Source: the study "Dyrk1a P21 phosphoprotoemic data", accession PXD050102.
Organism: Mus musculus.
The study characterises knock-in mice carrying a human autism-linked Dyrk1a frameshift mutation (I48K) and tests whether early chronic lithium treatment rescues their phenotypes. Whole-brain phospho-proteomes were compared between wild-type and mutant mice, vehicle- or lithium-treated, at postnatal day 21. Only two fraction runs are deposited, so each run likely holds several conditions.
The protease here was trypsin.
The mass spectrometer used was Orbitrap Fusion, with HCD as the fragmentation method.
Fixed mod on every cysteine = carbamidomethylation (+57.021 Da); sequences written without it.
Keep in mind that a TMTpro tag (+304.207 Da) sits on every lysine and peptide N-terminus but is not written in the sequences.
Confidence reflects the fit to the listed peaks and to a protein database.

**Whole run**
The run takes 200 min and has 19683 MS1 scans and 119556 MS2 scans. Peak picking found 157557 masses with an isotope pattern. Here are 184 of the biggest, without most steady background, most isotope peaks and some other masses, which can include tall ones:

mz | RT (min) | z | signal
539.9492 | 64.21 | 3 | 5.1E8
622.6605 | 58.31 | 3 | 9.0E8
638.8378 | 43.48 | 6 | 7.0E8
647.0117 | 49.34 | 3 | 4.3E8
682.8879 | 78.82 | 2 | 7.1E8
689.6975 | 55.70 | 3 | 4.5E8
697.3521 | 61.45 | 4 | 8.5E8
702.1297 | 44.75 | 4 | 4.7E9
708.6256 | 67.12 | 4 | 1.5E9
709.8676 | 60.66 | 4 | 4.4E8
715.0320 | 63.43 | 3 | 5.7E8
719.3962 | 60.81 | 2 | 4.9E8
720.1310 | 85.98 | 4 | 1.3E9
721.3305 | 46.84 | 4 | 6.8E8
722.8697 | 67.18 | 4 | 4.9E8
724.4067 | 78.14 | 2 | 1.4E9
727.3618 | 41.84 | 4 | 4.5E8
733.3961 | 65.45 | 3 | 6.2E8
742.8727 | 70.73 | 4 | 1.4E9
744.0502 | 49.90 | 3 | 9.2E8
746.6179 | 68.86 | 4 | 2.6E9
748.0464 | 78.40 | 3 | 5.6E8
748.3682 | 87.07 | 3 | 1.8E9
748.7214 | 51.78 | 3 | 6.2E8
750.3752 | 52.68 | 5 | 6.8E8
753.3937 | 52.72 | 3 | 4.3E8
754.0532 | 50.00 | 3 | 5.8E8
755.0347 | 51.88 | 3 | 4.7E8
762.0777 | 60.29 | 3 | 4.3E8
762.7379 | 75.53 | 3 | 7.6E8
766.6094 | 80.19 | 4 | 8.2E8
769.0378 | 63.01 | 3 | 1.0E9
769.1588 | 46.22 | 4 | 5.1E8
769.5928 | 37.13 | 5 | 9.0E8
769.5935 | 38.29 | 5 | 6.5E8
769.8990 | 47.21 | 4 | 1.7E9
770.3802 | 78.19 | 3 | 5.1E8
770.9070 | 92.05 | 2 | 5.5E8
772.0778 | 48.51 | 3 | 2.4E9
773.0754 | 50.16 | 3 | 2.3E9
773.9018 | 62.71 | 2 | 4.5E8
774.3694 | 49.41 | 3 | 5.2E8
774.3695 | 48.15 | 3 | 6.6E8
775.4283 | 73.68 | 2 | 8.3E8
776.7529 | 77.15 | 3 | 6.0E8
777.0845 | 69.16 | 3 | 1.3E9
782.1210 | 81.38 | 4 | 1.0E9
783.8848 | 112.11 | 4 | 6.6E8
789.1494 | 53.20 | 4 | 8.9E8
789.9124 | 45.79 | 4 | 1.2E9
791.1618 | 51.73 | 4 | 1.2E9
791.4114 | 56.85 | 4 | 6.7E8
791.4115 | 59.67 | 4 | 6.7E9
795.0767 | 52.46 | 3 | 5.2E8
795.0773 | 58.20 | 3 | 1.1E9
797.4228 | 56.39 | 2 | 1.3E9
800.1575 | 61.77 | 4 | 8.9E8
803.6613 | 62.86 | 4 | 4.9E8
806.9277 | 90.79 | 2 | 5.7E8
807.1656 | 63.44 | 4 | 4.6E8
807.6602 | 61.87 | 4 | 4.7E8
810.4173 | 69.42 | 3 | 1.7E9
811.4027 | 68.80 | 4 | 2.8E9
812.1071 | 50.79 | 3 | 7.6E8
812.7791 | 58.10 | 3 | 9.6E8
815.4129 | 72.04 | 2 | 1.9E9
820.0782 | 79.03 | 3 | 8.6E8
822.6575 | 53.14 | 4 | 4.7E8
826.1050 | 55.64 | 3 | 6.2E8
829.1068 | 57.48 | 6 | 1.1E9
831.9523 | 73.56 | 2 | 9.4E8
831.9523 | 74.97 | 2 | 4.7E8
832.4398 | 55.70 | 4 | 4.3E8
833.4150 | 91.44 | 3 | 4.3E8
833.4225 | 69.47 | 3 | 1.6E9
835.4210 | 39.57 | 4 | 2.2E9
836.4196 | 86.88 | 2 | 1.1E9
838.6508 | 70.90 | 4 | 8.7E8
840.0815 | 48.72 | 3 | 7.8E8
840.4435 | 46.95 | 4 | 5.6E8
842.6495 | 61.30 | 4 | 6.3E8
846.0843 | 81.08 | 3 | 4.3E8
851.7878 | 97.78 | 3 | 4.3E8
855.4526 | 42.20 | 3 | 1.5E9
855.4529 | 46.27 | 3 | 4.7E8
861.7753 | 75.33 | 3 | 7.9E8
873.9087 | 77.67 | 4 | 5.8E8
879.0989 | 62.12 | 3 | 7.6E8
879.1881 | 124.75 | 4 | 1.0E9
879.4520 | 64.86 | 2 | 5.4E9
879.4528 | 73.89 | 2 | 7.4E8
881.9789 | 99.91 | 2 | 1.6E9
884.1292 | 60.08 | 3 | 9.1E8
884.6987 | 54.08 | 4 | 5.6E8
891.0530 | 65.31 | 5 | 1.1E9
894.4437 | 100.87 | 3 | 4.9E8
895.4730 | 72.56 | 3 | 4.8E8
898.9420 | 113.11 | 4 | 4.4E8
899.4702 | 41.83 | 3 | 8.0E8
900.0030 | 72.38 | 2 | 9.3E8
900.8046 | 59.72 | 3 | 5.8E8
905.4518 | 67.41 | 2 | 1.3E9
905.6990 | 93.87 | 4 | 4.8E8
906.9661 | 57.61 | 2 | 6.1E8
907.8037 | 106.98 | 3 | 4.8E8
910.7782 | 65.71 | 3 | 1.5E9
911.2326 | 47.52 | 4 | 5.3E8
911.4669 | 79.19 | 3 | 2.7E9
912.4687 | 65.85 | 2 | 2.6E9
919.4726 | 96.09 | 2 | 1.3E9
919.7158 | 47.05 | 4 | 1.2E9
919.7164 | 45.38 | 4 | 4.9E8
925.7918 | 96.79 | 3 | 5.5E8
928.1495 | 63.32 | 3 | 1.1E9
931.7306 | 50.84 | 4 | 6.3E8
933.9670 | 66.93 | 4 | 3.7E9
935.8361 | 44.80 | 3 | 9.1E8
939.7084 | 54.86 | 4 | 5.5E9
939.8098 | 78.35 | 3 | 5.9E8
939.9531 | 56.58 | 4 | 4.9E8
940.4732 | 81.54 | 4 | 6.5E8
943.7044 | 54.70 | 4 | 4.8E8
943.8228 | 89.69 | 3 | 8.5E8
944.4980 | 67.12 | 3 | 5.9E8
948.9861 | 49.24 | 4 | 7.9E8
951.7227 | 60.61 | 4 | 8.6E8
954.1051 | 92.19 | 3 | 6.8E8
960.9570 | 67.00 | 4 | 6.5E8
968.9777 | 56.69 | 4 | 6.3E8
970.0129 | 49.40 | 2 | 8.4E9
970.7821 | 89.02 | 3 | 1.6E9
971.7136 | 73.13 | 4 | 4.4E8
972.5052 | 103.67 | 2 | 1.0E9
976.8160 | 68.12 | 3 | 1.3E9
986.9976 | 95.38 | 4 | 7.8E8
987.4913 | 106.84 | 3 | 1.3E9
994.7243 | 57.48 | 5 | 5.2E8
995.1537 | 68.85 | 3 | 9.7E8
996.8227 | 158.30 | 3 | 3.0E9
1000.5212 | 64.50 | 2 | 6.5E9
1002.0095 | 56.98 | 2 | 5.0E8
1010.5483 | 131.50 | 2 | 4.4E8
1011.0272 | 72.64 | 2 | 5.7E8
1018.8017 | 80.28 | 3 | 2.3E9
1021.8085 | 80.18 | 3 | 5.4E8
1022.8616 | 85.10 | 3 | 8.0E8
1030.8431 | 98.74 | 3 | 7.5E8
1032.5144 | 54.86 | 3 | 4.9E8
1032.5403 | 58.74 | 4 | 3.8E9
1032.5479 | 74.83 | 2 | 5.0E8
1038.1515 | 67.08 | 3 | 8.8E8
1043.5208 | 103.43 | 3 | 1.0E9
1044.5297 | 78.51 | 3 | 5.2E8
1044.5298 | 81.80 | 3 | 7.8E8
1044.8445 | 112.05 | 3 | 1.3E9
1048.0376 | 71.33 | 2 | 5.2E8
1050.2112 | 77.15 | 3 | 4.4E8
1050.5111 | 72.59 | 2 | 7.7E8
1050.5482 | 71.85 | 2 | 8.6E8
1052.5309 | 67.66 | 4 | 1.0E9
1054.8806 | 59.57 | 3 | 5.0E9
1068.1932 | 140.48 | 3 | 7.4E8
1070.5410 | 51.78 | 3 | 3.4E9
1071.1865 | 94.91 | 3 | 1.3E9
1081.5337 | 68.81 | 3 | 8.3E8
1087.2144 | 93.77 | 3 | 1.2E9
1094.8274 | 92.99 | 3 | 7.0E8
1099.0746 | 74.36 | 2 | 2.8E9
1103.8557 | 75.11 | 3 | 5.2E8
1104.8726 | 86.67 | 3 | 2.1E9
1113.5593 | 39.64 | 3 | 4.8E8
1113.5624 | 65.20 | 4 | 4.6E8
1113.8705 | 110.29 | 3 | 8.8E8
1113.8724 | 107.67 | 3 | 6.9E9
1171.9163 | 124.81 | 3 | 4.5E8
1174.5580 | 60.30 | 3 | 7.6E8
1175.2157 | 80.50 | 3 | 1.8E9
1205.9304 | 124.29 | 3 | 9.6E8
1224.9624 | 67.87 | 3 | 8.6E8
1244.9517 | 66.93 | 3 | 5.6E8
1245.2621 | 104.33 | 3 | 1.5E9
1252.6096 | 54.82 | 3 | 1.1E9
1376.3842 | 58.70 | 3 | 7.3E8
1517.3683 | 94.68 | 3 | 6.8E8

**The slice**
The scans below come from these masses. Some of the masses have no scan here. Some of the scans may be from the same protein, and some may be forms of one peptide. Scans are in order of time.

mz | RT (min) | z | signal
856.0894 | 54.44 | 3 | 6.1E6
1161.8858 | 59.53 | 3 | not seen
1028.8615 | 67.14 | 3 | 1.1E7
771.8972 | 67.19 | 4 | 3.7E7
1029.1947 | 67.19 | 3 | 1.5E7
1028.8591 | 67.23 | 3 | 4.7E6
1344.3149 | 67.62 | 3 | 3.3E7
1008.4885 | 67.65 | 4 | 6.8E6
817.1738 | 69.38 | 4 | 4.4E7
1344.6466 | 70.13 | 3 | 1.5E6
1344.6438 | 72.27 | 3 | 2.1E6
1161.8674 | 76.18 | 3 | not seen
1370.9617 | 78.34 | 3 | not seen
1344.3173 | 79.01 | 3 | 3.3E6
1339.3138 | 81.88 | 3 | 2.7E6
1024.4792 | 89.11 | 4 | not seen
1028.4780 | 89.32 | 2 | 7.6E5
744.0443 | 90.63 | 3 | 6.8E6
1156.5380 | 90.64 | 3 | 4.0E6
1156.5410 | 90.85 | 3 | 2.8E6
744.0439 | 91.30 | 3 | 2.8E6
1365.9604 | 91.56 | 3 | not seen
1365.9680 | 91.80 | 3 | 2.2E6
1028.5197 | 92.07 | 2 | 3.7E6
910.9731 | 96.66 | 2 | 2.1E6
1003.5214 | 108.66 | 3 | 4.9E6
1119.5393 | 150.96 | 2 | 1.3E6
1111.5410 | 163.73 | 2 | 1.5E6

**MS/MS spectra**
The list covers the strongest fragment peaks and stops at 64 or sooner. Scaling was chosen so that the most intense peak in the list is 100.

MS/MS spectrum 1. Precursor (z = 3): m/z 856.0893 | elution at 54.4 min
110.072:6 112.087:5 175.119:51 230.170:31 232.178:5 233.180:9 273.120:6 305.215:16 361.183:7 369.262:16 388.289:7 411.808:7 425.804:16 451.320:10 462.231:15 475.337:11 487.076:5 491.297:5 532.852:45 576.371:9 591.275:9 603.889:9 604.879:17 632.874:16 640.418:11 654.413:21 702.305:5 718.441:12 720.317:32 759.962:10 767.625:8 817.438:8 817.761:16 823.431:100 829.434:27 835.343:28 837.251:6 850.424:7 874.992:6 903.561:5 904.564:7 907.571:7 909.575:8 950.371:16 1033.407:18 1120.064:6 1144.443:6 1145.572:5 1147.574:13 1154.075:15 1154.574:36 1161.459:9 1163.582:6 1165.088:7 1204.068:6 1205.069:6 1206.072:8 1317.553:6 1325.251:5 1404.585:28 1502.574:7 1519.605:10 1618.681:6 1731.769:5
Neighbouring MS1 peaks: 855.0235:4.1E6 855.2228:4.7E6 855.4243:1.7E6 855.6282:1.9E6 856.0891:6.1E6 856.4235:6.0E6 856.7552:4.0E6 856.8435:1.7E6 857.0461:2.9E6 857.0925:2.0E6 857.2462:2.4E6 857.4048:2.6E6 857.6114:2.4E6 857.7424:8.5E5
Best candidate: KIVDSGVQT[+79.9663]DDEETADR
Match confidence: 99%
Protein: Protein piccolo (Pclo, Q9QYX7)
Assignments: Imm-R-NH3 = 112.087 | y1 = 175.119 | y2-NH3 = 273.120 | intact tag = 305.215 | y3 = 361.183 | b1++ = 369.262 | b2++ = 425.804 | y4 = 462.231 | b3++ = 475.337 | b4++ = 532.852 | b5++ = 576.371 | y5 = 591.275 | b6++ = 604.879 | b7++ = 654.413 | y6-H2O = 702.305 | b8++ = 718.441 | y6 = 720.317 | b9-H3PO4++ = 759.962 | precursor-H3PO4+++ = 823.431 | y7 = 835.343 | b11-H3PO4++ = 874.992 | y8 = 950.371 | y9-H3PO4 = 1033.407 | y10-H3PO4 = 1161.459 | y12-H3PO4 = 1317.553 | y13-H3PO4 = 1404.585 | y13 = 1502.574 | y14-H3PO4 = 1519.605 | y15-H3PO4 = 1618.681 | y16-H3PO4 = 1731.769

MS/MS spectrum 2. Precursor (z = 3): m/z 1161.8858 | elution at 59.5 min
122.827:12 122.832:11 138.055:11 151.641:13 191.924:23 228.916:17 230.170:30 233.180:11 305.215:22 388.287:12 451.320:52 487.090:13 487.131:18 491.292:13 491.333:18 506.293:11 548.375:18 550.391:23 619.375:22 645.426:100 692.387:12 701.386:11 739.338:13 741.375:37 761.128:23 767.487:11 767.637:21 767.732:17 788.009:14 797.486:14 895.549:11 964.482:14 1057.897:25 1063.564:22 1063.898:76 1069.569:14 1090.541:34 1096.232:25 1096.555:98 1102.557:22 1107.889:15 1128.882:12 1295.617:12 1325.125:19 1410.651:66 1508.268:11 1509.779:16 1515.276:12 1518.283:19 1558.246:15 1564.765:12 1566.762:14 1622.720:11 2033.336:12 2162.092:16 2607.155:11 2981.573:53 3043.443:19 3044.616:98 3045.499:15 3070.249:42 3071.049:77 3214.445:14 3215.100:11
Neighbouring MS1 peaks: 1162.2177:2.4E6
Best candidate: GGSLGCQTETDPDTQSPPYM[+15.9949]GATS[+79.9663]PPK
Match confidence: 70%
Alternatives: GGSLGCQTETDPDTQSPPY[+79.9663]M[+15.9949]GATSPPK 10%; GGSLGCQTETDPDTQSPPYM[+15.9949]GAT[+79.9663]SPPK 5%; GGSLGCQTETDPDTQS[+79.9663]PPYM[+15.9949]GATSPPK 5%
The doubt is over which residue is modified.
Protein: Protein piccolo (Pclo, Q9QYX7)
Assignments under the best match: intact tag = 305.215 | y1 = 451.320 | b3 = 506.293 | y2 = 548.375 | b4 = 619.375 | y3 = 645.426 | b7 = 964.482 | b10 = 1295.617 | b11 = 1410.651 | b13 = 1622.720

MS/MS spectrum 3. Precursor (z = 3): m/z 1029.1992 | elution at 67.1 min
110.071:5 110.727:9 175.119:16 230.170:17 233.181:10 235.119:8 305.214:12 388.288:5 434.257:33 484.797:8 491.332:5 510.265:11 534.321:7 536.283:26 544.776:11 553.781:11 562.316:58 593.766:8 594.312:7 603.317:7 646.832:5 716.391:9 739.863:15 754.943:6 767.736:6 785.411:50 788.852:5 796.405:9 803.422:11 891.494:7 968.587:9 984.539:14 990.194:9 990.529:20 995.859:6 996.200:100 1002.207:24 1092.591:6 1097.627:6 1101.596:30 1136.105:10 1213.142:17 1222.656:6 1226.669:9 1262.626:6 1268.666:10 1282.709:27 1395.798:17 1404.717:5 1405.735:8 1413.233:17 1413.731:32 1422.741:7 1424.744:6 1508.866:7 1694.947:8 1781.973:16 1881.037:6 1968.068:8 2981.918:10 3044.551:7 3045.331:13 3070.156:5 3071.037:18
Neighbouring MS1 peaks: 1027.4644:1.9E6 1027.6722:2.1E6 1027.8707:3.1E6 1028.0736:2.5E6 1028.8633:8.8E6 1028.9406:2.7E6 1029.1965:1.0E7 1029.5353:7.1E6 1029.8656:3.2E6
Best candidate: EQPGS[+79.9663]PHSVSGEILGQEKPTYR at M+1
Match confidence: 99%
Protein: Protein piccolo (Pclo, Q9QYX7)
Assignments: Imm-H = 110.071 | y1 = 175.119 | int PH = 235.119 | intact tag = 305.214 | b1 = 434.257 | y5++ = 484.797 | b7-H3PO4++ = 510.265 | a2 = 534.321 | y4 = 536.283 | b8-H3PO4++ = 553.781 | b2 = 562.316 | b8-H2O++ = 593.766 | b9-H3PO4++ = 603.317 | b10-H3PO4++ = 646.832 | b4 = 716.391 | b12-H3PO4++ = 739.863 | y10++ = 754.943 | b5-H3PO4 = 785.411 | b12++ = 788.852 | b13-H3PO4++ = 796.405 | y13++ = 891.494 | y5 = 968.587 | y15++ = 984.539 | precursor-H3PO4+++ = 996.200 | y17-H2O++ = 1092.591 | y6 = 1097.627 | y17++ = 1101.596 | y18-H3PO4++ = 1136.105 | y20-H3PO4++ = 1213.142 | y8 = 1282.709 | y9 = 1395.798 | y10 = 1508.866 | y12 = 1694.947 | y13 = 1781.973 | y14 = 1881.037 | y15 = 1968.068

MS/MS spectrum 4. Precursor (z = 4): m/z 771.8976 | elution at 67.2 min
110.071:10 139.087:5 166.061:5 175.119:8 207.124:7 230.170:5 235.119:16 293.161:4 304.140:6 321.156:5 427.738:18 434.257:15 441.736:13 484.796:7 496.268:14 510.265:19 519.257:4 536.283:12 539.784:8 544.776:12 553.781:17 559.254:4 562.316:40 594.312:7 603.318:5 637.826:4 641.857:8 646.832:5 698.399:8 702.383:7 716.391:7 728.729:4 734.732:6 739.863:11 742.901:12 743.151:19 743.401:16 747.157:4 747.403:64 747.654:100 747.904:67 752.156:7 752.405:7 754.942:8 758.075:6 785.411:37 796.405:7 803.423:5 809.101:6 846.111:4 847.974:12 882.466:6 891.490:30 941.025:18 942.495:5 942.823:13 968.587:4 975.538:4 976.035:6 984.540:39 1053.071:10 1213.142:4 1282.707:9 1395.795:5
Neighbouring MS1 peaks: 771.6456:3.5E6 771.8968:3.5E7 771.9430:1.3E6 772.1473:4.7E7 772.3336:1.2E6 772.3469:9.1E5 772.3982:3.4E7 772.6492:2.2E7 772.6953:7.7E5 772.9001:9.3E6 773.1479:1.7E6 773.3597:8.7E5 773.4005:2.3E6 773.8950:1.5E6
Best candidate: EQPGS[+79.9663]PHSVSGEILGQEKPTYR
Match confidence: 99%
Protein: Protein piccolo (Pclo, Q9QYX7)
Assignments: Imm-H = 110.071 | y1 = 175.119 | int PH-CO = 207.124 | int PH = 235.119 | y2-NH3 = 321.156 | b1 = 434.257 | y5++ = 484.796 | b7-H3PO4++ = 510.265 | y4-NH3 = 519.257 | y4 = 536.283 | b8-H3PO4++ = 553.781 | b7++ = 559.254 | b2 = 562.316 | b9-H3PO4++ = 603.318 | y8++ = 641.857 | b10-H3PO4++ = 646.832 | y9++ = 698.399 | y16+++ = 702.383 | b4 = 716.391 | y17+++ = 734.732 | b12-H3PO4++ = 739.863 | precursor-H3PO4++++ = 747.403 | precursor-H3PO4++++ 13C = 747.654 | precursor-H3PO4++++ 13C2 = 747.904 | y10++ = 754.942 | b5-H3PO4 = 785.411 | b13-H3PO4++ = 796.405 | y12++ = 847.974 | b6-H3PO4 = 882.466 | y13++ = 891.490 | y14++ = 941.025 | y5 = 968.587 | y15-H2O++ = 975.538 | y15-NH3++ = 976.035 | y15++ = 984.540 | y16++ = 1053.071 | y20-H3PO4++ = 1213.142 | y8 = 1282.707 | y9 = 1395.795

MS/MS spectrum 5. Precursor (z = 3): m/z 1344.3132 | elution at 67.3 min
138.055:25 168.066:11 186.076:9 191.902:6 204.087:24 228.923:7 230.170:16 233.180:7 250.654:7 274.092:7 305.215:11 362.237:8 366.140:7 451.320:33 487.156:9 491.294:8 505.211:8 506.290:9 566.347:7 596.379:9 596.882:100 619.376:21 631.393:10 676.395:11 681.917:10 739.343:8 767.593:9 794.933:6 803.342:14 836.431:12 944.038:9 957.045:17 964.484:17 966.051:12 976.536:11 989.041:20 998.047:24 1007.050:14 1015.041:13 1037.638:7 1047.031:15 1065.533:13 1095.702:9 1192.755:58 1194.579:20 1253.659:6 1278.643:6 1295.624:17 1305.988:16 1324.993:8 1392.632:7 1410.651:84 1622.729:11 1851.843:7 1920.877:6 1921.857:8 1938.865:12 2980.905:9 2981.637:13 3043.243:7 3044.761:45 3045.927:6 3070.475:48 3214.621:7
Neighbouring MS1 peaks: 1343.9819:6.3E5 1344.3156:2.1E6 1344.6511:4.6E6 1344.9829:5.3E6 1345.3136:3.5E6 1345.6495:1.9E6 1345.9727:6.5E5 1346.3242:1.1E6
Best candidate: GGSLGCQTETDPDTQSPPYM[+15.9949]GATS[+79.9663]PPKDK
Match confidence: 99%
Protein: Protein piccolo (Pclo, Q9QYX7)
Assignments: intact tag = 305.215 | b1 = 362.237 | y1 = 451.320 | int PPYM[+15.9949] = 505.211 | b3 = 506.290 | y2 = 566.347 | y5++ = 596.882 | b4 = 619.376 | y6-H3PO4++ = 631.393 | b5 = 676.395 | y7-H3PO4++ = 681.917 | y9++ = 794.933 | b6 = 836.431 | b7 = 964.484 | y13-H3PO4++ = 998.047 | y13-CH4SO++ = 1015.041 | y13++ = 1047.031 | b8 = 1065.533 | y4 = 1095.702 | y5 = 1192.755 | b9 = 1194.579 | b10 = 1295.624 | b11-H2O = 1392.632 | b11 = 1410.651 | b13 = 1622.729 | b15 = 1851.843 | b16-NH3 = 1921.857 | b16 = 1938.865

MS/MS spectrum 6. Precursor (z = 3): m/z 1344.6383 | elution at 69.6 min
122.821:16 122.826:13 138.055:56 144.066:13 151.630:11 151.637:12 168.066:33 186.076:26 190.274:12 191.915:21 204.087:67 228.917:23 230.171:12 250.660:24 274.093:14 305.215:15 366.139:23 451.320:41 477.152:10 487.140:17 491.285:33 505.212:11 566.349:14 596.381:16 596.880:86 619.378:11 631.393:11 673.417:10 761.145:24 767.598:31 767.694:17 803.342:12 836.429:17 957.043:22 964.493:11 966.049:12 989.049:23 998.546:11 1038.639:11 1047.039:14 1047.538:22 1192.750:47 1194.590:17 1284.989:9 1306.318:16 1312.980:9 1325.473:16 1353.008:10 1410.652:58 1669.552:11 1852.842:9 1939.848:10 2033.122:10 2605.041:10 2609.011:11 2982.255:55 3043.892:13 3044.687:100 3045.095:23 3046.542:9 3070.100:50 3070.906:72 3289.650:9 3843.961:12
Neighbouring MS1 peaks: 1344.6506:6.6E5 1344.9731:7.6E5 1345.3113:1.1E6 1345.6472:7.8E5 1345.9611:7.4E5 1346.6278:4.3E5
Best candidate: GGSLGCQTETDPDTQSPPYM[+15.9949]GATS[+79.9663]PPKDK at M+1
Match confidence: 85%
Alternatives: anything else 15%
Protein: Protein piccolo (Pclo, Q9QYX7)
Assignments: intact tag = 305.215 | y1 = 451.320 | int PPYM[+15.9949] = 505.212 | y2 = 566.349 | y5++ = 596.880 | b4 = 619.378 | y6-H3PO4++ = 631.393 | b6 = 836.429 | b7 = 964.493 | y13++ = 1047.039 | b8-H2O = 1047.538 | y5 = 1192.750 | b9 = 1194.590 | b11 = 1410.652

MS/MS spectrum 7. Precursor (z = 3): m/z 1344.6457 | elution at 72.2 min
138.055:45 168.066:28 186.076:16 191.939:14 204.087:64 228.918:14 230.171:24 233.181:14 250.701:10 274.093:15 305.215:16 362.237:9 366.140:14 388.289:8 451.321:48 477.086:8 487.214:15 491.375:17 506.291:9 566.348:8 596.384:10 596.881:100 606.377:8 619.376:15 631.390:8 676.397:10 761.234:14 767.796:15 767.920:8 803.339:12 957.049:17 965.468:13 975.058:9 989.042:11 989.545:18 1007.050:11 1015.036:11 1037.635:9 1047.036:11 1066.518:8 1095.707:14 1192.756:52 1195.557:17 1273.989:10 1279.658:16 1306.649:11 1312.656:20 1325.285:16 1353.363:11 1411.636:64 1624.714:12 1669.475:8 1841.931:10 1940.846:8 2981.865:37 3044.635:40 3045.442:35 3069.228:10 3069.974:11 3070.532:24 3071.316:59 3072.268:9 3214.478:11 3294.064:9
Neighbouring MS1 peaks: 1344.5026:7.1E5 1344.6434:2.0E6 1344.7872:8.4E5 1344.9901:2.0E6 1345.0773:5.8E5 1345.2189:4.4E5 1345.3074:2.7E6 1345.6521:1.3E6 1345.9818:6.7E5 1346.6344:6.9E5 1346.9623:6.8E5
Compared with scan 5, this peptide measures about 1.00 Da heavier. Recurring here: that scan's b4, b5, y1, y2, y4, y5, y5++ and y13++. Shifted by that mass: scan 5's b7 to 965.468, b8 to 1066.518, b9 to 1195.557, b11 to 1411.636.
Best candidate: GGSLGCQ[+0.9840]TETDPDTQSPPY[+79.9663]M[+15.9949]GATSPPKDK
Match confidence: 90%
Protein: Protein piccolo (Pclo, Q9QYX7)
Assignments: intact tag = 305.215 | b1 = 362.237 | y1 = 451.321 | b3 = 506.291 | y2 = 566.348 | y5++ = 596.881 | b4 = 619.376 | y6-H2O++ = 631.390 | b5 = 676.397 | b7 = 965.468 | y13-CH4SO++ = 1015.036 | y13++ = 1047.036 | b8 = 1066.518 | y4 = 1095.707 | y5 = 1192.756 | b9 = 1195.557 | b11 = 1411.636

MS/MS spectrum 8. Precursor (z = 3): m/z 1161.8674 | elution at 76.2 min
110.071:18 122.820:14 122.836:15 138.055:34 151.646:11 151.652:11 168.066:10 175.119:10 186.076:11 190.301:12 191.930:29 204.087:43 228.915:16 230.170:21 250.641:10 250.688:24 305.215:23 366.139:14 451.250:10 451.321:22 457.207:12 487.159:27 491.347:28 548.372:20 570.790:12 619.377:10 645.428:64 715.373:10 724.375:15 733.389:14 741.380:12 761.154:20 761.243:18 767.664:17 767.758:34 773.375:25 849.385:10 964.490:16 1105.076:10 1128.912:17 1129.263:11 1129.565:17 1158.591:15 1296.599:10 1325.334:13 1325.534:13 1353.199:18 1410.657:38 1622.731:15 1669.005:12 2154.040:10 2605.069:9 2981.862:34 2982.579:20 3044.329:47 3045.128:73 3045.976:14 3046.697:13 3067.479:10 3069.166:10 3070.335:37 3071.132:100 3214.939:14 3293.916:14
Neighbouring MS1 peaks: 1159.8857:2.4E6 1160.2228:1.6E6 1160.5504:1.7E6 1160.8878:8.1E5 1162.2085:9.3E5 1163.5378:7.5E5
Compared with scan 5, the neutral mass is about 547.34 Da lighter. Recurring here: that scan's b4, b7, b11, b13 and y1. Moved by the same mass, divided by the ion's charge: that scan's y4 to 548.372 (y2 here), y5 to 645.428 (y3 here), y13++ to 773.375 (y11++ here).
Best candidate: GGSLGCQTETDPDTQSPPYM[+15.9949]GATS[+79.9663]PPK
Match confidence: 70%
Alternatives: GGSLGCQTETDPDTQSPPY[+79.9663]M[+15.9949]GATSPPK 10%; GGSLGCQTETDPDTQSPPYM[+15.9949]GAT[+79.9663]SPPK 5%; anything else 15%
The doubt is over which residue is modified.
Protein: Protein piccolo (Pclo, Q9QYX7)
Assignments under the best match: intact tag = 305.215 | y1 = 451.321 | y2 = 548.372 | b4 = 619.377 | y3 = 645.428 | y11-CH4SO++ = 741.380 | y11++ = 773.375 | b7 = 964.490 | b11 = 1410.657 | b13 = 1622.731

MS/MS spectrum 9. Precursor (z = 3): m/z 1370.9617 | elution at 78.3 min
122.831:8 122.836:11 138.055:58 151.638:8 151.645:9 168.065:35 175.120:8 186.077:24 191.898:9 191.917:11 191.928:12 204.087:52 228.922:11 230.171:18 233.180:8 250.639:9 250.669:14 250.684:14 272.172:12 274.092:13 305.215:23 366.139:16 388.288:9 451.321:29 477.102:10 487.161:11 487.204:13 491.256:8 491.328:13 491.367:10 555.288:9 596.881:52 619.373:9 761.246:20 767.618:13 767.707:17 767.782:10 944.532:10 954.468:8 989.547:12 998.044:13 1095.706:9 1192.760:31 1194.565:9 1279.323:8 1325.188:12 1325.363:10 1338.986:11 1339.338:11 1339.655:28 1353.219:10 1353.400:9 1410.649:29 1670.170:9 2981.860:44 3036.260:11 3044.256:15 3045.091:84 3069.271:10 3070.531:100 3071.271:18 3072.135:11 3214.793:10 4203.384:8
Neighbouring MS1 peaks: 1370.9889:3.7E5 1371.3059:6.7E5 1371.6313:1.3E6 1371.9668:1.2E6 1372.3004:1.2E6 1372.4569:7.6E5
Relative to scan 5, this peptide measures about 79.95 Da heavier. The peaks in common include that scan's b4, b9, b11, y1, y4, y5 and y5++.
Best candidate: GGSLGCQTETDPDTQS[+79.9663]PPYM[+15.9949]GATS[+79.9663]PPKDK
Match confidence: 70%
Alternatives: GGSLGCQTETDPDT[+79.9663]QSPPYM[+15.9949]GATS[+79.9663]PPKDK 10%; GGSLGCQTETDPDTQS[+79.9663]PPYM[+15.9949]GAT[+79.9663]SPPKDK 5%; anything else 15%
The doubt is over which residue is modified.
Protein: Protein piccolo (Pclo, Q9QYX7)
Assignments under the best match: intact tag = 305.215 | y1 = 451.321 | y5++ = 596.881 | b4 = 619.373 | y13-H3PO4++ = 998.044 | y4 = 1095.706 | y5 = 1192.760 | b9 = 1194.565 | b11 = 1410.649

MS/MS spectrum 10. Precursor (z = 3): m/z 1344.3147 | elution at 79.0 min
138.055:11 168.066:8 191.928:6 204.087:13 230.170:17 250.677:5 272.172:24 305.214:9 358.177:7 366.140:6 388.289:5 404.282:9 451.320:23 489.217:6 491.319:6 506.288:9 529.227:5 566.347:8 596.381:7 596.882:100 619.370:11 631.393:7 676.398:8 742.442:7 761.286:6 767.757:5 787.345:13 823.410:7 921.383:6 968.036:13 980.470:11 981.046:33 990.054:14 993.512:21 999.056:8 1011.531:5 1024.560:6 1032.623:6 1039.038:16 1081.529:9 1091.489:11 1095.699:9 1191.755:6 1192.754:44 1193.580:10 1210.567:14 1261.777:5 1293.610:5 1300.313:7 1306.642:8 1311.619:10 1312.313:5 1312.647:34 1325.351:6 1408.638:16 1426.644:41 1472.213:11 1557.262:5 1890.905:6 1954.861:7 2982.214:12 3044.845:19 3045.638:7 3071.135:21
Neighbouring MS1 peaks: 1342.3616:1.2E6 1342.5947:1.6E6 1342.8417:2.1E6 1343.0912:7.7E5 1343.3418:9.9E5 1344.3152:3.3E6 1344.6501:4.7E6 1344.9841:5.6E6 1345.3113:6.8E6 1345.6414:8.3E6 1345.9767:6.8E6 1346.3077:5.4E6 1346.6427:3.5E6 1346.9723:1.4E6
The same precursor as scan 5, but 12 min later. The peaks in common include scan 5's b3, b4, b5, y1, y2, y4, y5 and y5++.
Best candidate: GGSLGCQTETDPDTQSPPYM[+15.9949]GATS[+79.9663]PPKDK
Match confidence: 85%
Alternatives: GGSLGCQTETDP[+15.9949]DTQSPPYMGATS[+79.9663]PPKDK 5%
The doubt is over which residue is modified.
Protein: Protein piccolo (Pclo, Q9QYX7)
Assignments under the best match: intact tag = 305.214 | int PPY = 358.177 | y1 = 451.320 | y3-NH3++ = 491.319 | b3 = 506.288 | int PDTQS = 529.227 | y2 = 566.347 | y5++ = 596.882 | b4 = 619.370 | y6-H3PO4++ = 631.393 | b5 = 676.398 | int PPKD = 742.442 | y4 = 1095.699 | y5 = 1192.754 | y6-H3PO4 = 1261.777

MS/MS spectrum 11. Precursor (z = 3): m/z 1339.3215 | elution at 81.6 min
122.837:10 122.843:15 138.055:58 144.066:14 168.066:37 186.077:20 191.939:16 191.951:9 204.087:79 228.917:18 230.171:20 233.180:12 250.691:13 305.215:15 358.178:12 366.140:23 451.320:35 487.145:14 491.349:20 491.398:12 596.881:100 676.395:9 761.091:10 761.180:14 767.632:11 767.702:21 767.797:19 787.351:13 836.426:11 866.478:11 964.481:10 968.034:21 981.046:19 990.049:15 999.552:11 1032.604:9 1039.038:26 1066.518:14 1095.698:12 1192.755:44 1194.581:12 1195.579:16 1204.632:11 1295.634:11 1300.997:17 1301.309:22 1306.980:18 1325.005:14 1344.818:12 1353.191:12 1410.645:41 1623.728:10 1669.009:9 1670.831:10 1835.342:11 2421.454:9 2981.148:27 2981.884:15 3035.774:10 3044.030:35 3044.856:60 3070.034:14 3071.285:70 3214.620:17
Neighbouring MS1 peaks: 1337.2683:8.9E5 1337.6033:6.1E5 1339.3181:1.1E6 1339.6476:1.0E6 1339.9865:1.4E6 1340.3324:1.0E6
Best candidate: GGSLGCQTETDPDTQSPPYMGATS[+79.9663]PPKDK at M+1
Match confidence: 80%
Alternatives: GGSLGCQTETDPDTQSPPYMGAT[+79.9663]SPPKDK at M+1 5%
The doubt is over which residue is modified.
Protein: Protein piccolo (Pclo, Q9QYX7)
Assignments under the best match: intact tag = 305.215 | int PPY = 358.178 | y1 = 451.320 | y5++ = 596.881 | b5 = 676.395 | b6 = 836.426 | b7 = 964.481 | y13-H3PO4++ = 990.049 | y13++ = 1039.038 | y4 = 1095.698 | y5 = 1192.755 | b9 = 1194.581 | b9 13C = 1195.579 | b10 = 1295.634 | b11 = 1410.645

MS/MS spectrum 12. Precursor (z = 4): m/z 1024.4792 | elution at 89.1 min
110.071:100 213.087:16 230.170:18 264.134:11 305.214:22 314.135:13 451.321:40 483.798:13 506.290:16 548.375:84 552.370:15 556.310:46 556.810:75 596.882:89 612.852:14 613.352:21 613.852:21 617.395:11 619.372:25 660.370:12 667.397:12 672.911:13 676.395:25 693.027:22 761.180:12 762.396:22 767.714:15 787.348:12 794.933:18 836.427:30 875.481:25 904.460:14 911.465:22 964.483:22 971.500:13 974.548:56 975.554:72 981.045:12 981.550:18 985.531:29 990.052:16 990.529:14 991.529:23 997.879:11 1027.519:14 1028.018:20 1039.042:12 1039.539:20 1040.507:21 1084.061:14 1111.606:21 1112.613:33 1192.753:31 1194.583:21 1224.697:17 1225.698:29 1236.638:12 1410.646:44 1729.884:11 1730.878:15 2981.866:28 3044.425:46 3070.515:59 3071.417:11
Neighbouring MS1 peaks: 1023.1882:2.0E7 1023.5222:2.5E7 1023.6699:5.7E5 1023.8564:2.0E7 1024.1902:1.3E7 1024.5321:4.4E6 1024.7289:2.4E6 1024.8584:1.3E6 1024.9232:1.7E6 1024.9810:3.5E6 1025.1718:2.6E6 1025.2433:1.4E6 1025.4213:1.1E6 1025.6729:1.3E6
Against scan 10, the neutral mass is about 63.97 Da heavier. Recurring here: scan 10's b3, b4, b5, y1, y5 and y5++.
Best candidate: GGSLGCQTETDPDTQS[+79.9663]PPYMGATS[+79.9663]PPKDK
Match confidence: 65%
Alternatives: GGSLGCQTETDPDTQS[+79.9663]PPYMGAT[+79.9663]SPPKDK 15%; GGSLGCQTETDPDT[+79.9663]QSPPYMGATS[+79.9663]PPKDK 10%; anything else 10%
The doubt is over which residue is modified.
Protein: Protein piccolo (Pclo, Q9QYX7)
Assignments under the best match: intact tag = 305.214 | int TDP = 314.135 | y1 = 451.321 | b3 = 506.290 | y5++ = 596.882 | b4 = 619.372 | b5 = 676.395 | y13+++ = 693.027 | y9++ = 794.933 | b6 = 836.427 | b7 = 964.483 | y13-H3PO4++ = 990.052 | y13++ = 1039.042 | y13++ 13C = 1039.539 | y5 = 1192.753 | b9 = 1194.583 | b11 = 1410.646

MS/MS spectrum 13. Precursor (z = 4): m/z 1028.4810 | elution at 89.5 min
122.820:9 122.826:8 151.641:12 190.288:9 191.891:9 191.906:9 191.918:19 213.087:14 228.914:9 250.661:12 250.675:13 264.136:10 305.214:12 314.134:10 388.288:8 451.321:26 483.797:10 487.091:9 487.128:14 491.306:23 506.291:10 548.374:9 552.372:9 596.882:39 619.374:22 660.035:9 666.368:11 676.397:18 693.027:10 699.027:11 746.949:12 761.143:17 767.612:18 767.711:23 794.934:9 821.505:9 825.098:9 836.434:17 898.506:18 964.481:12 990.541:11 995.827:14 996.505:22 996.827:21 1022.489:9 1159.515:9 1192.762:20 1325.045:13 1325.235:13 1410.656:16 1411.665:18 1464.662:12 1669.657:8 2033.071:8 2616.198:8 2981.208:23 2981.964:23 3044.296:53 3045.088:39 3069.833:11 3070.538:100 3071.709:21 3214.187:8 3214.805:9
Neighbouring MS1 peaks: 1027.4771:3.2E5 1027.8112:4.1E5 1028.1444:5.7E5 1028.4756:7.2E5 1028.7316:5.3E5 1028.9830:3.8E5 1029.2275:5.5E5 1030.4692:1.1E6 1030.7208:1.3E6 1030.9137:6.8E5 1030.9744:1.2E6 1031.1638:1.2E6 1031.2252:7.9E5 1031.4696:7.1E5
Relative to scan 10, the neutral mass is about 79.97 Da heavier. The peaks in common include scan 10's b3, b4, b5, y1, y5 and y5++.
Best candidate: GGSLGCQTETDPDTQS[+79.9663]PPYM[+15.9949]GATS[+79.9663]PPKDK
Match confidence: 50%
Alternatives: GGSLGCQTETDPDTQSPPY[+79.9663]M[+15.9949]GATS[+79.9663]PPKDK 10%; GGSLGCQTETDPDTQS[+79.9663]PPYM[+15.9949]GAT[+79.9663]SPPKDK 10%; GGSLGCQTETDPDT[+79.9663]QSPPYM[+15.9949]GATS[+79.9663]PPKDK 5%; anything else 25%
The doubt is over which residue is modified.
Protein: Protein piccolo (Pclo, Q9QYX7), if the peptide is right
Assignments under the best match: intact tag = 305.214 | int TDP = 314.134 | y1 = 451.321 | b3 = 506.291 | y5++ = 596.882 | b4 = 619.374 | b5 = 676.397 | y9++ = 794.934 | b6 = 836.434 | b7 = 964.481 | y5 = 1192.762 | b11 = 1410.656 | b11 13C = 1411.665

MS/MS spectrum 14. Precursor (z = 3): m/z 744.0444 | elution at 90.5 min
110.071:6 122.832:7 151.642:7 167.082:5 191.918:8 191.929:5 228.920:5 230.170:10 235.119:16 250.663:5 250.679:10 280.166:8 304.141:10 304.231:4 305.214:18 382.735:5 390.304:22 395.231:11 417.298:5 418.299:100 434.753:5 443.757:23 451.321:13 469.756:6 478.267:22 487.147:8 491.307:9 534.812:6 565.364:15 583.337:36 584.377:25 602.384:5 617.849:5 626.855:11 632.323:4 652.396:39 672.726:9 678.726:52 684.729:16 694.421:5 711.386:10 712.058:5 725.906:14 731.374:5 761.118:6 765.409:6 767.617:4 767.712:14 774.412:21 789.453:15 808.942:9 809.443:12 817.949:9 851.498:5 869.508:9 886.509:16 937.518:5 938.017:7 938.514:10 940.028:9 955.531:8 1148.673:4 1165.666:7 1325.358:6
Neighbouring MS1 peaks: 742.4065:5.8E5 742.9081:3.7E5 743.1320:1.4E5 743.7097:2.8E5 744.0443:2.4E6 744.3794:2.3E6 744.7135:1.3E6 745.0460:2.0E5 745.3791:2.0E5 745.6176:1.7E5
Best candidate: LPS[+79.9663]PTSPLS[+79.9663]PHSNK
Match confidence: 70%
Alternatives: LPSPTS[+79.9663]PLS[+79.9663]PHSNK 20%; LPSPT[+79.9663]SPLS[+79.9663]PHSNK 10%
The doubt is over which residue is modified.
Protein: Protein piccolo (Pclo, Q9QYX7)
Assignments under the best match: Imm-H = 110.071 | int PH = 235.119 | intact tag = 305.214 | a1 = 390.304 | y4++ = 395.231 | b1 = 418.299 | y5-H2O++ = 434.753 | y5++ = 443.757 | y1 = 451.321 | y6-H3PO4++ = 478.267 | y7-H3PO4++ = 534.812 | y2 = 565.364 | y8-H3PO4++ = 583.337 | b3-H3PO4 = 584.377 | y9-H3PO4++ = 626.855 | y8++ = 632.323 | y3 = 652.396 | precursor-H3PO4+++ = 711.386 | y11-H3PO4++ = 725.906 | y4 = 789.453 | b6-H3PO4 = 869.508 | y5 = 886.509 | y6-H3PO4 = 955.531 | y8-H3PO4 = 1165.666

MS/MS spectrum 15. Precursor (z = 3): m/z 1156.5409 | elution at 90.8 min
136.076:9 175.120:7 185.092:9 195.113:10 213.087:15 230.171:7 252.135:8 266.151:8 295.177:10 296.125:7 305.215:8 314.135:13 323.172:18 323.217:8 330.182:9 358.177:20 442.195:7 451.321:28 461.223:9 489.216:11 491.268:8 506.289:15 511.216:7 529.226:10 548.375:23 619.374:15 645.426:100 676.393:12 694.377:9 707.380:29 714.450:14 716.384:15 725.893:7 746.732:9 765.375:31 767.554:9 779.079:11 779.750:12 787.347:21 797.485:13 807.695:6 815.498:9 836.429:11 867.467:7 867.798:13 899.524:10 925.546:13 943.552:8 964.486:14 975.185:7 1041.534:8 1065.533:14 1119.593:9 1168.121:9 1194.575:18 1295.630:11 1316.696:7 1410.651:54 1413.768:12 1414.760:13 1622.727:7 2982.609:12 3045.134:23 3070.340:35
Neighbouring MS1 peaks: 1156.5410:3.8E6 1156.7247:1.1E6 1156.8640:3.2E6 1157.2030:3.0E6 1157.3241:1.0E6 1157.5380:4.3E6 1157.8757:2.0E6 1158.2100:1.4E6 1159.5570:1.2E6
Against scan 5, this peptide measures about 563.32 Da lighter. The peaks in common include that scan's b6, b7, b8, b9, b10, b11, b13 and y1. Shifted by that mass, divided by the ion's charge: scan 5's y13++ to 765.375 (y11++ here).
Best candidate: GGSLGCQTETDPDTQSPPYMGATS[+79.9663]PPK
Match confidence: 98%
Protein: Protein piccolo (Pclo, Q9QYX7)
Assignments: Imm-Y = 136.076 | int SP = 185.092 | int PP = 195.113 | int DP = 213.087 | int TDP-H2O = 296.125 | intact tag = 305.215 | int TDP = 314.135 | y3++ = 323.217 | int PPY = 358.177 | int PDTQ = 442.195 | y1 = 451.321 | int PPYM = 489.216 | b3 = 506.289 | int PDTQS = 529.226 | y2 = 548.375 | b4 = 619.374 | y3 = 645.426 | b5 = 676.393 | y4-H3PO4 = 714.450 | y11-H3PO4++ = 716.384 | y11++ = 765.375 | y5-H3PO4 = 815.498 | b6 = 836.429 | y7-H3PO4 = 943.552 | b7 = 964.486 | y7 = 1041.534 | b8 = 1065.533 | b9 = 1194.575 | b10 = 1295.630 | b11 = 1410.651 | b13 = 1622.727

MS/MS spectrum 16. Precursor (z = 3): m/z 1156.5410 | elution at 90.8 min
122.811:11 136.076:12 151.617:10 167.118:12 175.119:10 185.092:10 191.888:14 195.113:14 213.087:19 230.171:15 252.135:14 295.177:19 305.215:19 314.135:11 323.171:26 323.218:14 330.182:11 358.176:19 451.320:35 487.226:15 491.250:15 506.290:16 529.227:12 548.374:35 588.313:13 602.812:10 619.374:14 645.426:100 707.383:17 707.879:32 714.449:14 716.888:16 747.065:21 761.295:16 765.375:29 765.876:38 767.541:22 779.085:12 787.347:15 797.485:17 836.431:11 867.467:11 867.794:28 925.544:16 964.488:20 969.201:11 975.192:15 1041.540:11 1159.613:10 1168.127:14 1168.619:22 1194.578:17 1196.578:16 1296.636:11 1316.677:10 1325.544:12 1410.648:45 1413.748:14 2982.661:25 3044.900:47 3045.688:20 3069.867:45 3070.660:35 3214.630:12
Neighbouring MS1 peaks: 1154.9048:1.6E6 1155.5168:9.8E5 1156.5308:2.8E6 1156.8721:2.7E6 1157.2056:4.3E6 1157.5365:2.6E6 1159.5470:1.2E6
The same precursor as scan 15 and at about the same time. Shared peaks include scan 15's b9, b11, y1, y2, y3, y3++, y7 and y11++.
Best candidate: GGSLGCQTETDPDTQSPPYMGATS[+79.9663]PPK
Match confidence: 90%
Protein: Protein piccolo (Pclo, Q9QYX7)
Assignments: Imm-Y = 136.076 | intact tag = 305.215 | int TDP = 314.135 | y3++ = 323.218 | int PPY = 358.176 | y1 = 451.320 | b3 = 506.290 | int PDTQS = 529.227 | y2 = 548.374 | b4 = 619.374 | y3 = 645.426 | y4-H3PO4 = 714.449 | y11++ = 765.375 | y11++ 13C = 765.876 | b6 = 836.431 | b7 = 964.488 | y7 = 1041.540 | b9 = 1194.578 | b11 = 1410.648

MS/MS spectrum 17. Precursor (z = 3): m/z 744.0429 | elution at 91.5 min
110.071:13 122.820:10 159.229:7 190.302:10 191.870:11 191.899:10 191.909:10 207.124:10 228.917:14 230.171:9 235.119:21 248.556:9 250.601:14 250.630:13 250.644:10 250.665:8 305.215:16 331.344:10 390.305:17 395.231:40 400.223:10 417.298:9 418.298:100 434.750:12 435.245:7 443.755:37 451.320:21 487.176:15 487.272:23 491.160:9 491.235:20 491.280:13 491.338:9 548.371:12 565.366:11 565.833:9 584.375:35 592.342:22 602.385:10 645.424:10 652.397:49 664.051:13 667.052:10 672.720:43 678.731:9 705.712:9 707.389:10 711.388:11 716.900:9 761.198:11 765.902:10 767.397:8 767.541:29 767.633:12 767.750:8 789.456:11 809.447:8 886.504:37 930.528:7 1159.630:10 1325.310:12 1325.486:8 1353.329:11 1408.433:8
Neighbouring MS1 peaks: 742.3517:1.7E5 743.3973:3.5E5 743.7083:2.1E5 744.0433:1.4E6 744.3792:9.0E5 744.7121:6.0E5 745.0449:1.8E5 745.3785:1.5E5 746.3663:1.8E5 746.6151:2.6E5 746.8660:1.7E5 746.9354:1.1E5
Best candidate: LPSPT[+79.9663]S[+79.9663]PLSPHSNK
Match confidence: 50%
Alternatives: LPS[+79.9663]PTS[+79.9663]PLSPHSNK 40%
The doubt is over which residue is modified.
Protein: Protein piccolo (Pclo, Q9QYX7)
Assignments under the best match: Imm-H = 110.071 | int PH-CO = 207.124 | int PH = 235.119 | intact tag = 305.215 | a1 = 390.305 | y4++ = 395.231 | b1 = 418.298 | y5-H2O++ = 434.750 | y5-NH3++ = 435.245 | y5++ = 443.755 | y1 = 451.320 | y6++ = 487.272 | y2 = 565.366 | b3-H2O = 584.375 | y8++ = 592.342 | b3 = 602.385 | y3 = 652.397 | precursor-H3PO4+++ = 711.388 | y4 = 789.456 | y5 = 886.504

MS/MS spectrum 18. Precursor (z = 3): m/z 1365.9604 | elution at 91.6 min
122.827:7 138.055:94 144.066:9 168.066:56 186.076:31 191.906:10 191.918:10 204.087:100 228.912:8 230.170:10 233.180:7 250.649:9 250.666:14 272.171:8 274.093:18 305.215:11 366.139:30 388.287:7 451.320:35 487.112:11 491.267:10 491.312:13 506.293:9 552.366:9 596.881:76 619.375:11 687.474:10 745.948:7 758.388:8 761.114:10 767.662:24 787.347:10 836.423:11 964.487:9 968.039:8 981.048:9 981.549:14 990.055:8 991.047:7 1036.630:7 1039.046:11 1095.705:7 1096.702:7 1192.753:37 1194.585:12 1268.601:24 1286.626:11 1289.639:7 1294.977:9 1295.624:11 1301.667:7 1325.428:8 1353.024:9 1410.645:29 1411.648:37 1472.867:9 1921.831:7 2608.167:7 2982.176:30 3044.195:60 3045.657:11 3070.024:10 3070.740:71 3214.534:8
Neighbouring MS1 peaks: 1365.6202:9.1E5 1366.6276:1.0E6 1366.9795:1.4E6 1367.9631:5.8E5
Best candidate: GGSLGCQTETDPDTQS[+79.9663]PPYMGATS[+79.9663]PPKDK at M+1
Match confidence: 75%
Alternatives: GGSLGCQTETDPDT[+79.9663]QSPPYMGATS[+79.9663]PPKDK at M+1 10%; GGSLGCQTETDPDTQS[+79.9663]PPYMGAT[+79.9663]SPPKDK at M+1 5%
The doubt is over which residue is modified.
Protein: Protein piccolo (Pclo, Q9QYX7)
Assignments under the best match: intact tag = 305.215 | y1 = 451.320 | y3-NH3++ = 491.312 | b3 = 506.293 | y5++ = 596.881 | b4 = 619.375 | y9-H3PO4++ = 745.948 | b6 = 836.423 | b7 = 964.487 | y13-H3PO4++ = 990.055 | y13++ = 1039.046 | y4 = 1095.705 | y4 13C = 1096.702 | y5 = 1192.753 | b9 = 1194.585 | b10 = 1295.624 | b11 = 1410.645 | b11 13C = 1411.648 | b25-H2O = 2982.176

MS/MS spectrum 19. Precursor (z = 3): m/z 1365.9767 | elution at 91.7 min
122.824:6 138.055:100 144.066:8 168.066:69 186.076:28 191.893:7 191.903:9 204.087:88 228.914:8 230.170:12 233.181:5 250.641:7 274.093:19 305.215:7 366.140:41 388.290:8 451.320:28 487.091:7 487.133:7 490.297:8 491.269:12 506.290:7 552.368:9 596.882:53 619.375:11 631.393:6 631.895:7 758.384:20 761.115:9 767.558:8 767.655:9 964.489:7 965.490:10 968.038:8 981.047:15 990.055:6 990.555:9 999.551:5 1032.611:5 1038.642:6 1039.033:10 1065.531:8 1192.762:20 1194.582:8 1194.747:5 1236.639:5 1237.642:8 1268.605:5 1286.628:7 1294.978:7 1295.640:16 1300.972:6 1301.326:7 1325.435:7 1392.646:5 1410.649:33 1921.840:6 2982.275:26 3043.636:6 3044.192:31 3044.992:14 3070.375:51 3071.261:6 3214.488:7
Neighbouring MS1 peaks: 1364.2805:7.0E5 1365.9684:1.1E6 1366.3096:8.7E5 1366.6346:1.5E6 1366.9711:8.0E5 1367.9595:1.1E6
Best candidate: GGSLGCQTETDPDTQS[+79.9663]PPYMGATS[+79.9663]PPKDK at M+1
Match confidence: 80%
Alternatives: GGSLGCQTETDPDT[+79.9663]QSPPYMGATS[+79.9663]PPKDK at M+1 10%; anything else 10%
The doubt is over which residue is modified.
Protein: Protein piccolo (Pclo, Q9QYX7)
Assignments under the best match: intact tag = 305.215 | y1 = 451.320 | b3 = 506.290 | y5++ = 596.882 | b4 = 619.375 | y6-H3PO4++ = 631.393 | y6-H3PO4++ 13C = 631.895 | b7 = 964.489 | b7 13C = 965.490 | y13-H3PO4++ = 990.055 | y13-H3PO4++ 13C = 990.555 | y13++ = 1039.033 | b8 = 1065.531 | y5 = 1192.762 | b9 = 1194.582 | b10 = 1295.640 | b11-H2O = 1392.646 | b11 = 1410.649

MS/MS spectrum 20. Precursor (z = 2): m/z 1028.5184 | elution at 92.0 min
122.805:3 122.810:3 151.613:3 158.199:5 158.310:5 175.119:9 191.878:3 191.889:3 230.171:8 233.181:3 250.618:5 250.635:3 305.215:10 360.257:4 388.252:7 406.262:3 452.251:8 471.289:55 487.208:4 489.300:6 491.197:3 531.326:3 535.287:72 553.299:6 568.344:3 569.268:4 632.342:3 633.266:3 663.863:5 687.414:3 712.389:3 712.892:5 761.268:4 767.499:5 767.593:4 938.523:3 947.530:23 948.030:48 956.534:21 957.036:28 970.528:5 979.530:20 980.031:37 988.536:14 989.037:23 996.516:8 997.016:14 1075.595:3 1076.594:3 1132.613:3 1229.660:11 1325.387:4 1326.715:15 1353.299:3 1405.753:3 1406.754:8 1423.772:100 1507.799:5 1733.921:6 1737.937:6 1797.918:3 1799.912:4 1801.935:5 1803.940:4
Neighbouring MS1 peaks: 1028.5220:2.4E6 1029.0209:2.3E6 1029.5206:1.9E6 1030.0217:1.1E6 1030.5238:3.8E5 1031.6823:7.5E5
Best candidate: M[+15.9949]T[+79.9663]PPPGPQYGVGSVLR
Match confidence: 99%
Protein: Protein piccolo (Pclo, Q9QYX7)
Assignments: y1 = 175.119 | intact tag = 305.215 | b1 = 452.251 | y5 = 531.326 | b2-H3PO4 = 535.287 | b2-CH4SO = 569.268 | b3-H3PO4 = 632.342 | b2 = 633.266 | y13++ = 663.863 | y7 = 687.414 | y14++ = 712.389 | y14++ 13C = 712.892 | precursor-H3PO4++ = 979.530 | precursor-H3PO4++ 13C = 980.031 | precursor-CH4SO++ = 996.516 | precursor-CH4SO++ 13C = 997.016 | y10 = 1075.595 | y10 13C = 1076.594 | y11 = 1132.613 | y12 = 1229.660 | y13 = 1326.715 | y14-H2O = 1405.753 | y14-NH3 = 1406.754 | y14 = 1423.772

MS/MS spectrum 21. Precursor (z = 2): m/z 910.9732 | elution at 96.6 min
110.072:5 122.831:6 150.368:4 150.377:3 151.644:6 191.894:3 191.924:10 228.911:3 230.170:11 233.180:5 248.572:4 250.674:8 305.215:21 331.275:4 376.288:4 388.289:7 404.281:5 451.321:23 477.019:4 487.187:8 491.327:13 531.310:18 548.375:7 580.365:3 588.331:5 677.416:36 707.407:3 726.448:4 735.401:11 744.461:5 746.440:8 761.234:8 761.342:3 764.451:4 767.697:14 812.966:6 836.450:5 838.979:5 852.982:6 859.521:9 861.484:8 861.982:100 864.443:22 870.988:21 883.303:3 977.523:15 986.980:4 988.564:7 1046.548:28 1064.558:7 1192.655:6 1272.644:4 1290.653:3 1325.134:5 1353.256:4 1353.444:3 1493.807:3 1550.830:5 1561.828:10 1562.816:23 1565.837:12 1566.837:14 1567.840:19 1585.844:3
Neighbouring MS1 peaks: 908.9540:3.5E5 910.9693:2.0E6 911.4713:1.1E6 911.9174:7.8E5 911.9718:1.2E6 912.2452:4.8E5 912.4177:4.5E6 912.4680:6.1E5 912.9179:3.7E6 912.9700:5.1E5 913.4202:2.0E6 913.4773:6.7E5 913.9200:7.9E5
Best candidate: PEGFEIS[+79.9663]PEK
Match confidence: 99%
Protein: Protein piccolo (Pclo, Q9QYX7)
Assignments: intact tag = 305.215 | y1 = 451.321 | b2 = 531.310 | y2 = 580.365 | b3 = 588.331 | y3 = 677.416 | a4 = 707.407 | b4 = 735.401 | y4-H3PO4 = 746.440 | a5 = 836.450 | y5-H3PO4 = 859.521 | precursor-H3PO4++ = 861.982 | b5 = 864.443 | b6 = 977.523 | y6-H3PO4 = 988.564 | b7-H3PO4 = 1046.548 | y8-H3PO4 = 1192.655 | b9-H3PO4 = 1272.644

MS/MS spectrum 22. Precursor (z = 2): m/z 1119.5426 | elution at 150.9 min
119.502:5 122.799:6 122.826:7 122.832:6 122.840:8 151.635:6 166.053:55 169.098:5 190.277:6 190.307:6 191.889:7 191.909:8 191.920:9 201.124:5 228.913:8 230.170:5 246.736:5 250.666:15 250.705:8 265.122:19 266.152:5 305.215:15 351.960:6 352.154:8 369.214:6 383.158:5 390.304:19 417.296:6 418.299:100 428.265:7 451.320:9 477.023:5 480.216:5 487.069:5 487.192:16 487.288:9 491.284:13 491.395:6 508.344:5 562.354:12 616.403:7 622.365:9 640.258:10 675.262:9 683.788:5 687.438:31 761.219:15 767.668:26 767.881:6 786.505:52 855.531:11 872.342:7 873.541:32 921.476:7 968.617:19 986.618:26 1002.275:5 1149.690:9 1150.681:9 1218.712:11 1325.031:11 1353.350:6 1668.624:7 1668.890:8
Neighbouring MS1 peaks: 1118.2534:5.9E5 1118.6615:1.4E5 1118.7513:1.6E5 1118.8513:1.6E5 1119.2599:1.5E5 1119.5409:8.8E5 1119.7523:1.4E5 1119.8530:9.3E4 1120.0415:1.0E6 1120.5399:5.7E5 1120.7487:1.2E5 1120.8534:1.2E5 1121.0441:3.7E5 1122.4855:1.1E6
Best candidate: LPTAVSLYS[+79.9663]PTDEQSVM[+15.9949]
Match confidence: 95%
Alternatives: LPTAVSLYSPT[+79.9663]DEQSVM[+15.9949] 5%
The doubt is over which residue is modified.
Protein: Protein piccolo (Pclo, Q9QYX7)
Assignments under the best match: y1 = 166.053 | y2-CH4SO = 201.124 | y2 = 265.122 | intact tag = 305.215 | y3 = 352.154 | int PTAV = 369.214 | a1 = 390.304 | b1 = 418.299 | y4 = 480.216 | b3 = 616.403 | b4 = 687.438 | b5 = 786.505 | b6-H2O = 855.531 | b6 = 873.541 | b7-H2O = 968.617 | b7 = 986.618 | b8 = 1149.690 | b9-H3PO4 = 1218.712

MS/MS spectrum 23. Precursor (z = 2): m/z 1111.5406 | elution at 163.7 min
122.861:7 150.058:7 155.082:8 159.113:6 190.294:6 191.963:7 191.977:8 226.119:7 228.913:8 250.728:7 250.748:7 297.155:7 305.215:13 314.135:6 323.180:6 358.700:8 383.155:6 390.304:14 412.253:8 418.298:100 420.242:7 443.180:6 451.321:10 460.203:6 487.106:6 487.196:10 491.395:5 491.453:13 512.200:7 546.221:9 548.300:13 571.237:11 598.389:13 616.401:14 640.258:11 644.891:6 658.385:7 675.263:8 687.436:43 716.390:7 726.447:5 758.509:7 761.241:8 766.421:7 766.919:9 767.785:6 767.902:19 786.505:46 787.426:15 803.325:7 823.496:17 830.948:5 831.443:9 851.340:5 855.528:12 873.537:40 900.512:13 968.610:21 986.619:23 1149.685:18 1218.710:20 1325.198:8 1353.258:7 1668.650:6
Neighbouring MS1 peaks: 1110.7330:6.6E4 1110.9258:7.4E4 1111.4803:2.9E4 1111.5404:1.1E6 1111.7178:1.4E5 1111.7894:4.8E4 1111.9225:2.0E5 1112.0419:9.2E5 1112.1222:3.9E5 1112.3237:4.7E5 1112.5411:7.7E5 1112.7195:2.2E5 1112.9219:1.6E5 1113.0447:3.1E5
Compared with scan 22, the neutral mass is about 16.00 Da lighter. Recurring here: scan 22's b1, b3, b4, b5, b6, b7 and b8.
Best candidate: LPTAVSLYS[+79.9663]PTDEQSVM
Match confidence: 95%
Protein: Protein piccolo (Pclo, Q9QYX7)
Assignments: y1 = 150.058 | intact tag = 305.215 | int PTD = 314.135 | a1 = 390.304 | b1 = 418.298 | int PTDE = 443.180 | int PTDEQ = 571.237 | b3-H2O = 598.389 | b3 = 616.401 | b4 = 687.436 | a5 = 758.509 | b5 = 786.505 | b6-H2O = 855.528 | b6 = 873.537 | b7-H2O = 968.610 | b7 = 986.619 | b8 = 1149.685 | b9-H3PO4 = 1218.710

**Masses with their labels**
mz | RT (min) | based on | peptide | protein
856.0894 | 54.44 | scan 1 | KIVDSGVQT[+79.9663]DDEETADR | Pclo
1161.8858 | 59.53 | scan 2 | GGSLGCQTETDPDTQSPPYM[+15.9949]GATS[+79.9663]PPK (site uncertain) | Pclo
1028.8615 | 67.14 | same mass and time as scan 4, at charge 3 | EQPGS[+79.9663]PHSVSGEILGQEKPTYR | Pclo
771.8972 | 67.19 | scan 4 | EQPGS[+79.9663]PHSVSGEILGQEKPTYR | Pclo
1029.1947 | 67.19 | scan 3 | EQPGS[+79.9663]PHSVSGEILGQEKPTYR at M+1 | Pclo
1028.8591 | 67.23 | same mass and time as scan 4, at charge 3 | EQPGS[+79.9663]PHSVSGEILGQEKPTYR | Pclo
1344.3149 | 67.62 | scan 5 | GGSLGCQTETDPDTQSPPYM[+15.9949]GATS[+79.9663]PPKDK | Pclo
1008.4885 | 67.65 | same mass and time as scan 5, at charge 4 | GGSLGCQTETDPDTQSPPYM[+15.9949]GATS[+79.9663]PPKDK | Pclo
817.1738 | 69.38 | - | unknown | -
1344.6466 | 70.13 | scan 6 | GGSLGCQTETDPDTQSPPYM[+15.9949]GATS[+79.9663]PPKDK at M+1 | Pclo
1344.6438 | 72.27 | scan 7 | GGSLGCQ[+0.9840]TETDPDTQSPPY[+79.9663]M[+15.9949]GATSPPKDK | Pclo
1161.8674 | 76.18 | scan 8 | GGSLGCQTETDPDTQSPPYM[+15.9949]GATS[+79.9663]PPK (site uncertain) | Pclo
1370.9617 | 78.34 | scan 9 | GGSLGCQTETDPDTQS[+79.9663]PPYM[+15.9949]GATS[+79.9663]PPKDK (site uncertain) | Pclo
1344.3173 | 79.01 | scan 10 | GGSLGCQTETDPDTQSPPYM[+15.9949]GATS[+79.9663]PPKDK (site uncertain) | Pclo
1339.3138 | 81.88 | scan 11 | GGSLGCQTETDPDTQSPPYMGATS[+79.9663]PPKDK at M+1 (site uncertain) | Pclo
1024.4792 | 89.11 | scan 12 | GGSLGCQTETDPDTQS[+79.9663]PPYMGATS[+79.9663]PPKDK (site uncertain) | Pclo
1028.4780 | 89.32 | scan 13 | GGSLGCQTETDPDTQS[+79.9663]PPYM[+15.9949]GATS[+79.9663]PPKDK (uncertain) | Pclo, if the peptide is right
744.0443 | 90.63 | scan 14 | LPS[+79.9663]PTSPLS[+79.9663]PHSNK (site uncertain) | Pclo
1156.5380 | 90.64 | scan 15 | GGSLGCQTETDPDTQSPPYMGATS[+79.9663]PPK | Pclo
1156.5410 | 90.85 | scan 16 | GGSLGCQTETDPDTQSPPYMGATS[+79.9663]PPK | Pclo
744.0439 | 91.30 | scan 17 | LPSPT[+79.9663]S[+79.9663]PLSPHSNK (site uncertain) | Pclo
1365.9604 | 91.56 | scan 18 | GGSLGCQTETDPDTQS[+79.9663]PPYMGATS[+79.9663]PPKDK at M+1 (site uncertain) | Pclo
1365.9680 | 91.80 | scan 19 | GGSLGCQTETDPDTQS[+79.9663]PPYMGATS[+79.9663]PPKDK at M+1 (site uncertain) | Pclo
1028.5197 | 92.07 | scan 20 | M[+15.9949]T[+79.9663]PPPGPQYGVGSVLR | Pclo
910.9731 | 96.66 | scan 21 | PEGFEIS[+79.9663]PEK | Pclo
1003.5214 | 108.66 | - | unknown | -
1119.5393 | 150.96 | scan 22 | LPTAVSLYS[+79.9663]PTDEQSVM[+15.9949] (site uncertain) | Pclo
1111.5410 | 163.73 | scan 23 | LPTAVSLYS[+79.9663]PTDEQSVM | Pclo

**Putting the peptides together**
- Scans 1, 2, 3, 4, 5, 6, 7, 8, 9, 10, 11, 12, 14, 15, 16, 17, 18, 19, 20, 21, 22 and 23: 8 peptides of Protein piccolo (Pclo, Q9QYX7). These scans cover residues 1802-1811, 1821-1837, 2284-2305, 2487-2500, 2997-3012, 3368-3384 and 3491-3519 of its 5068 residues. Scan 13 may belong here too.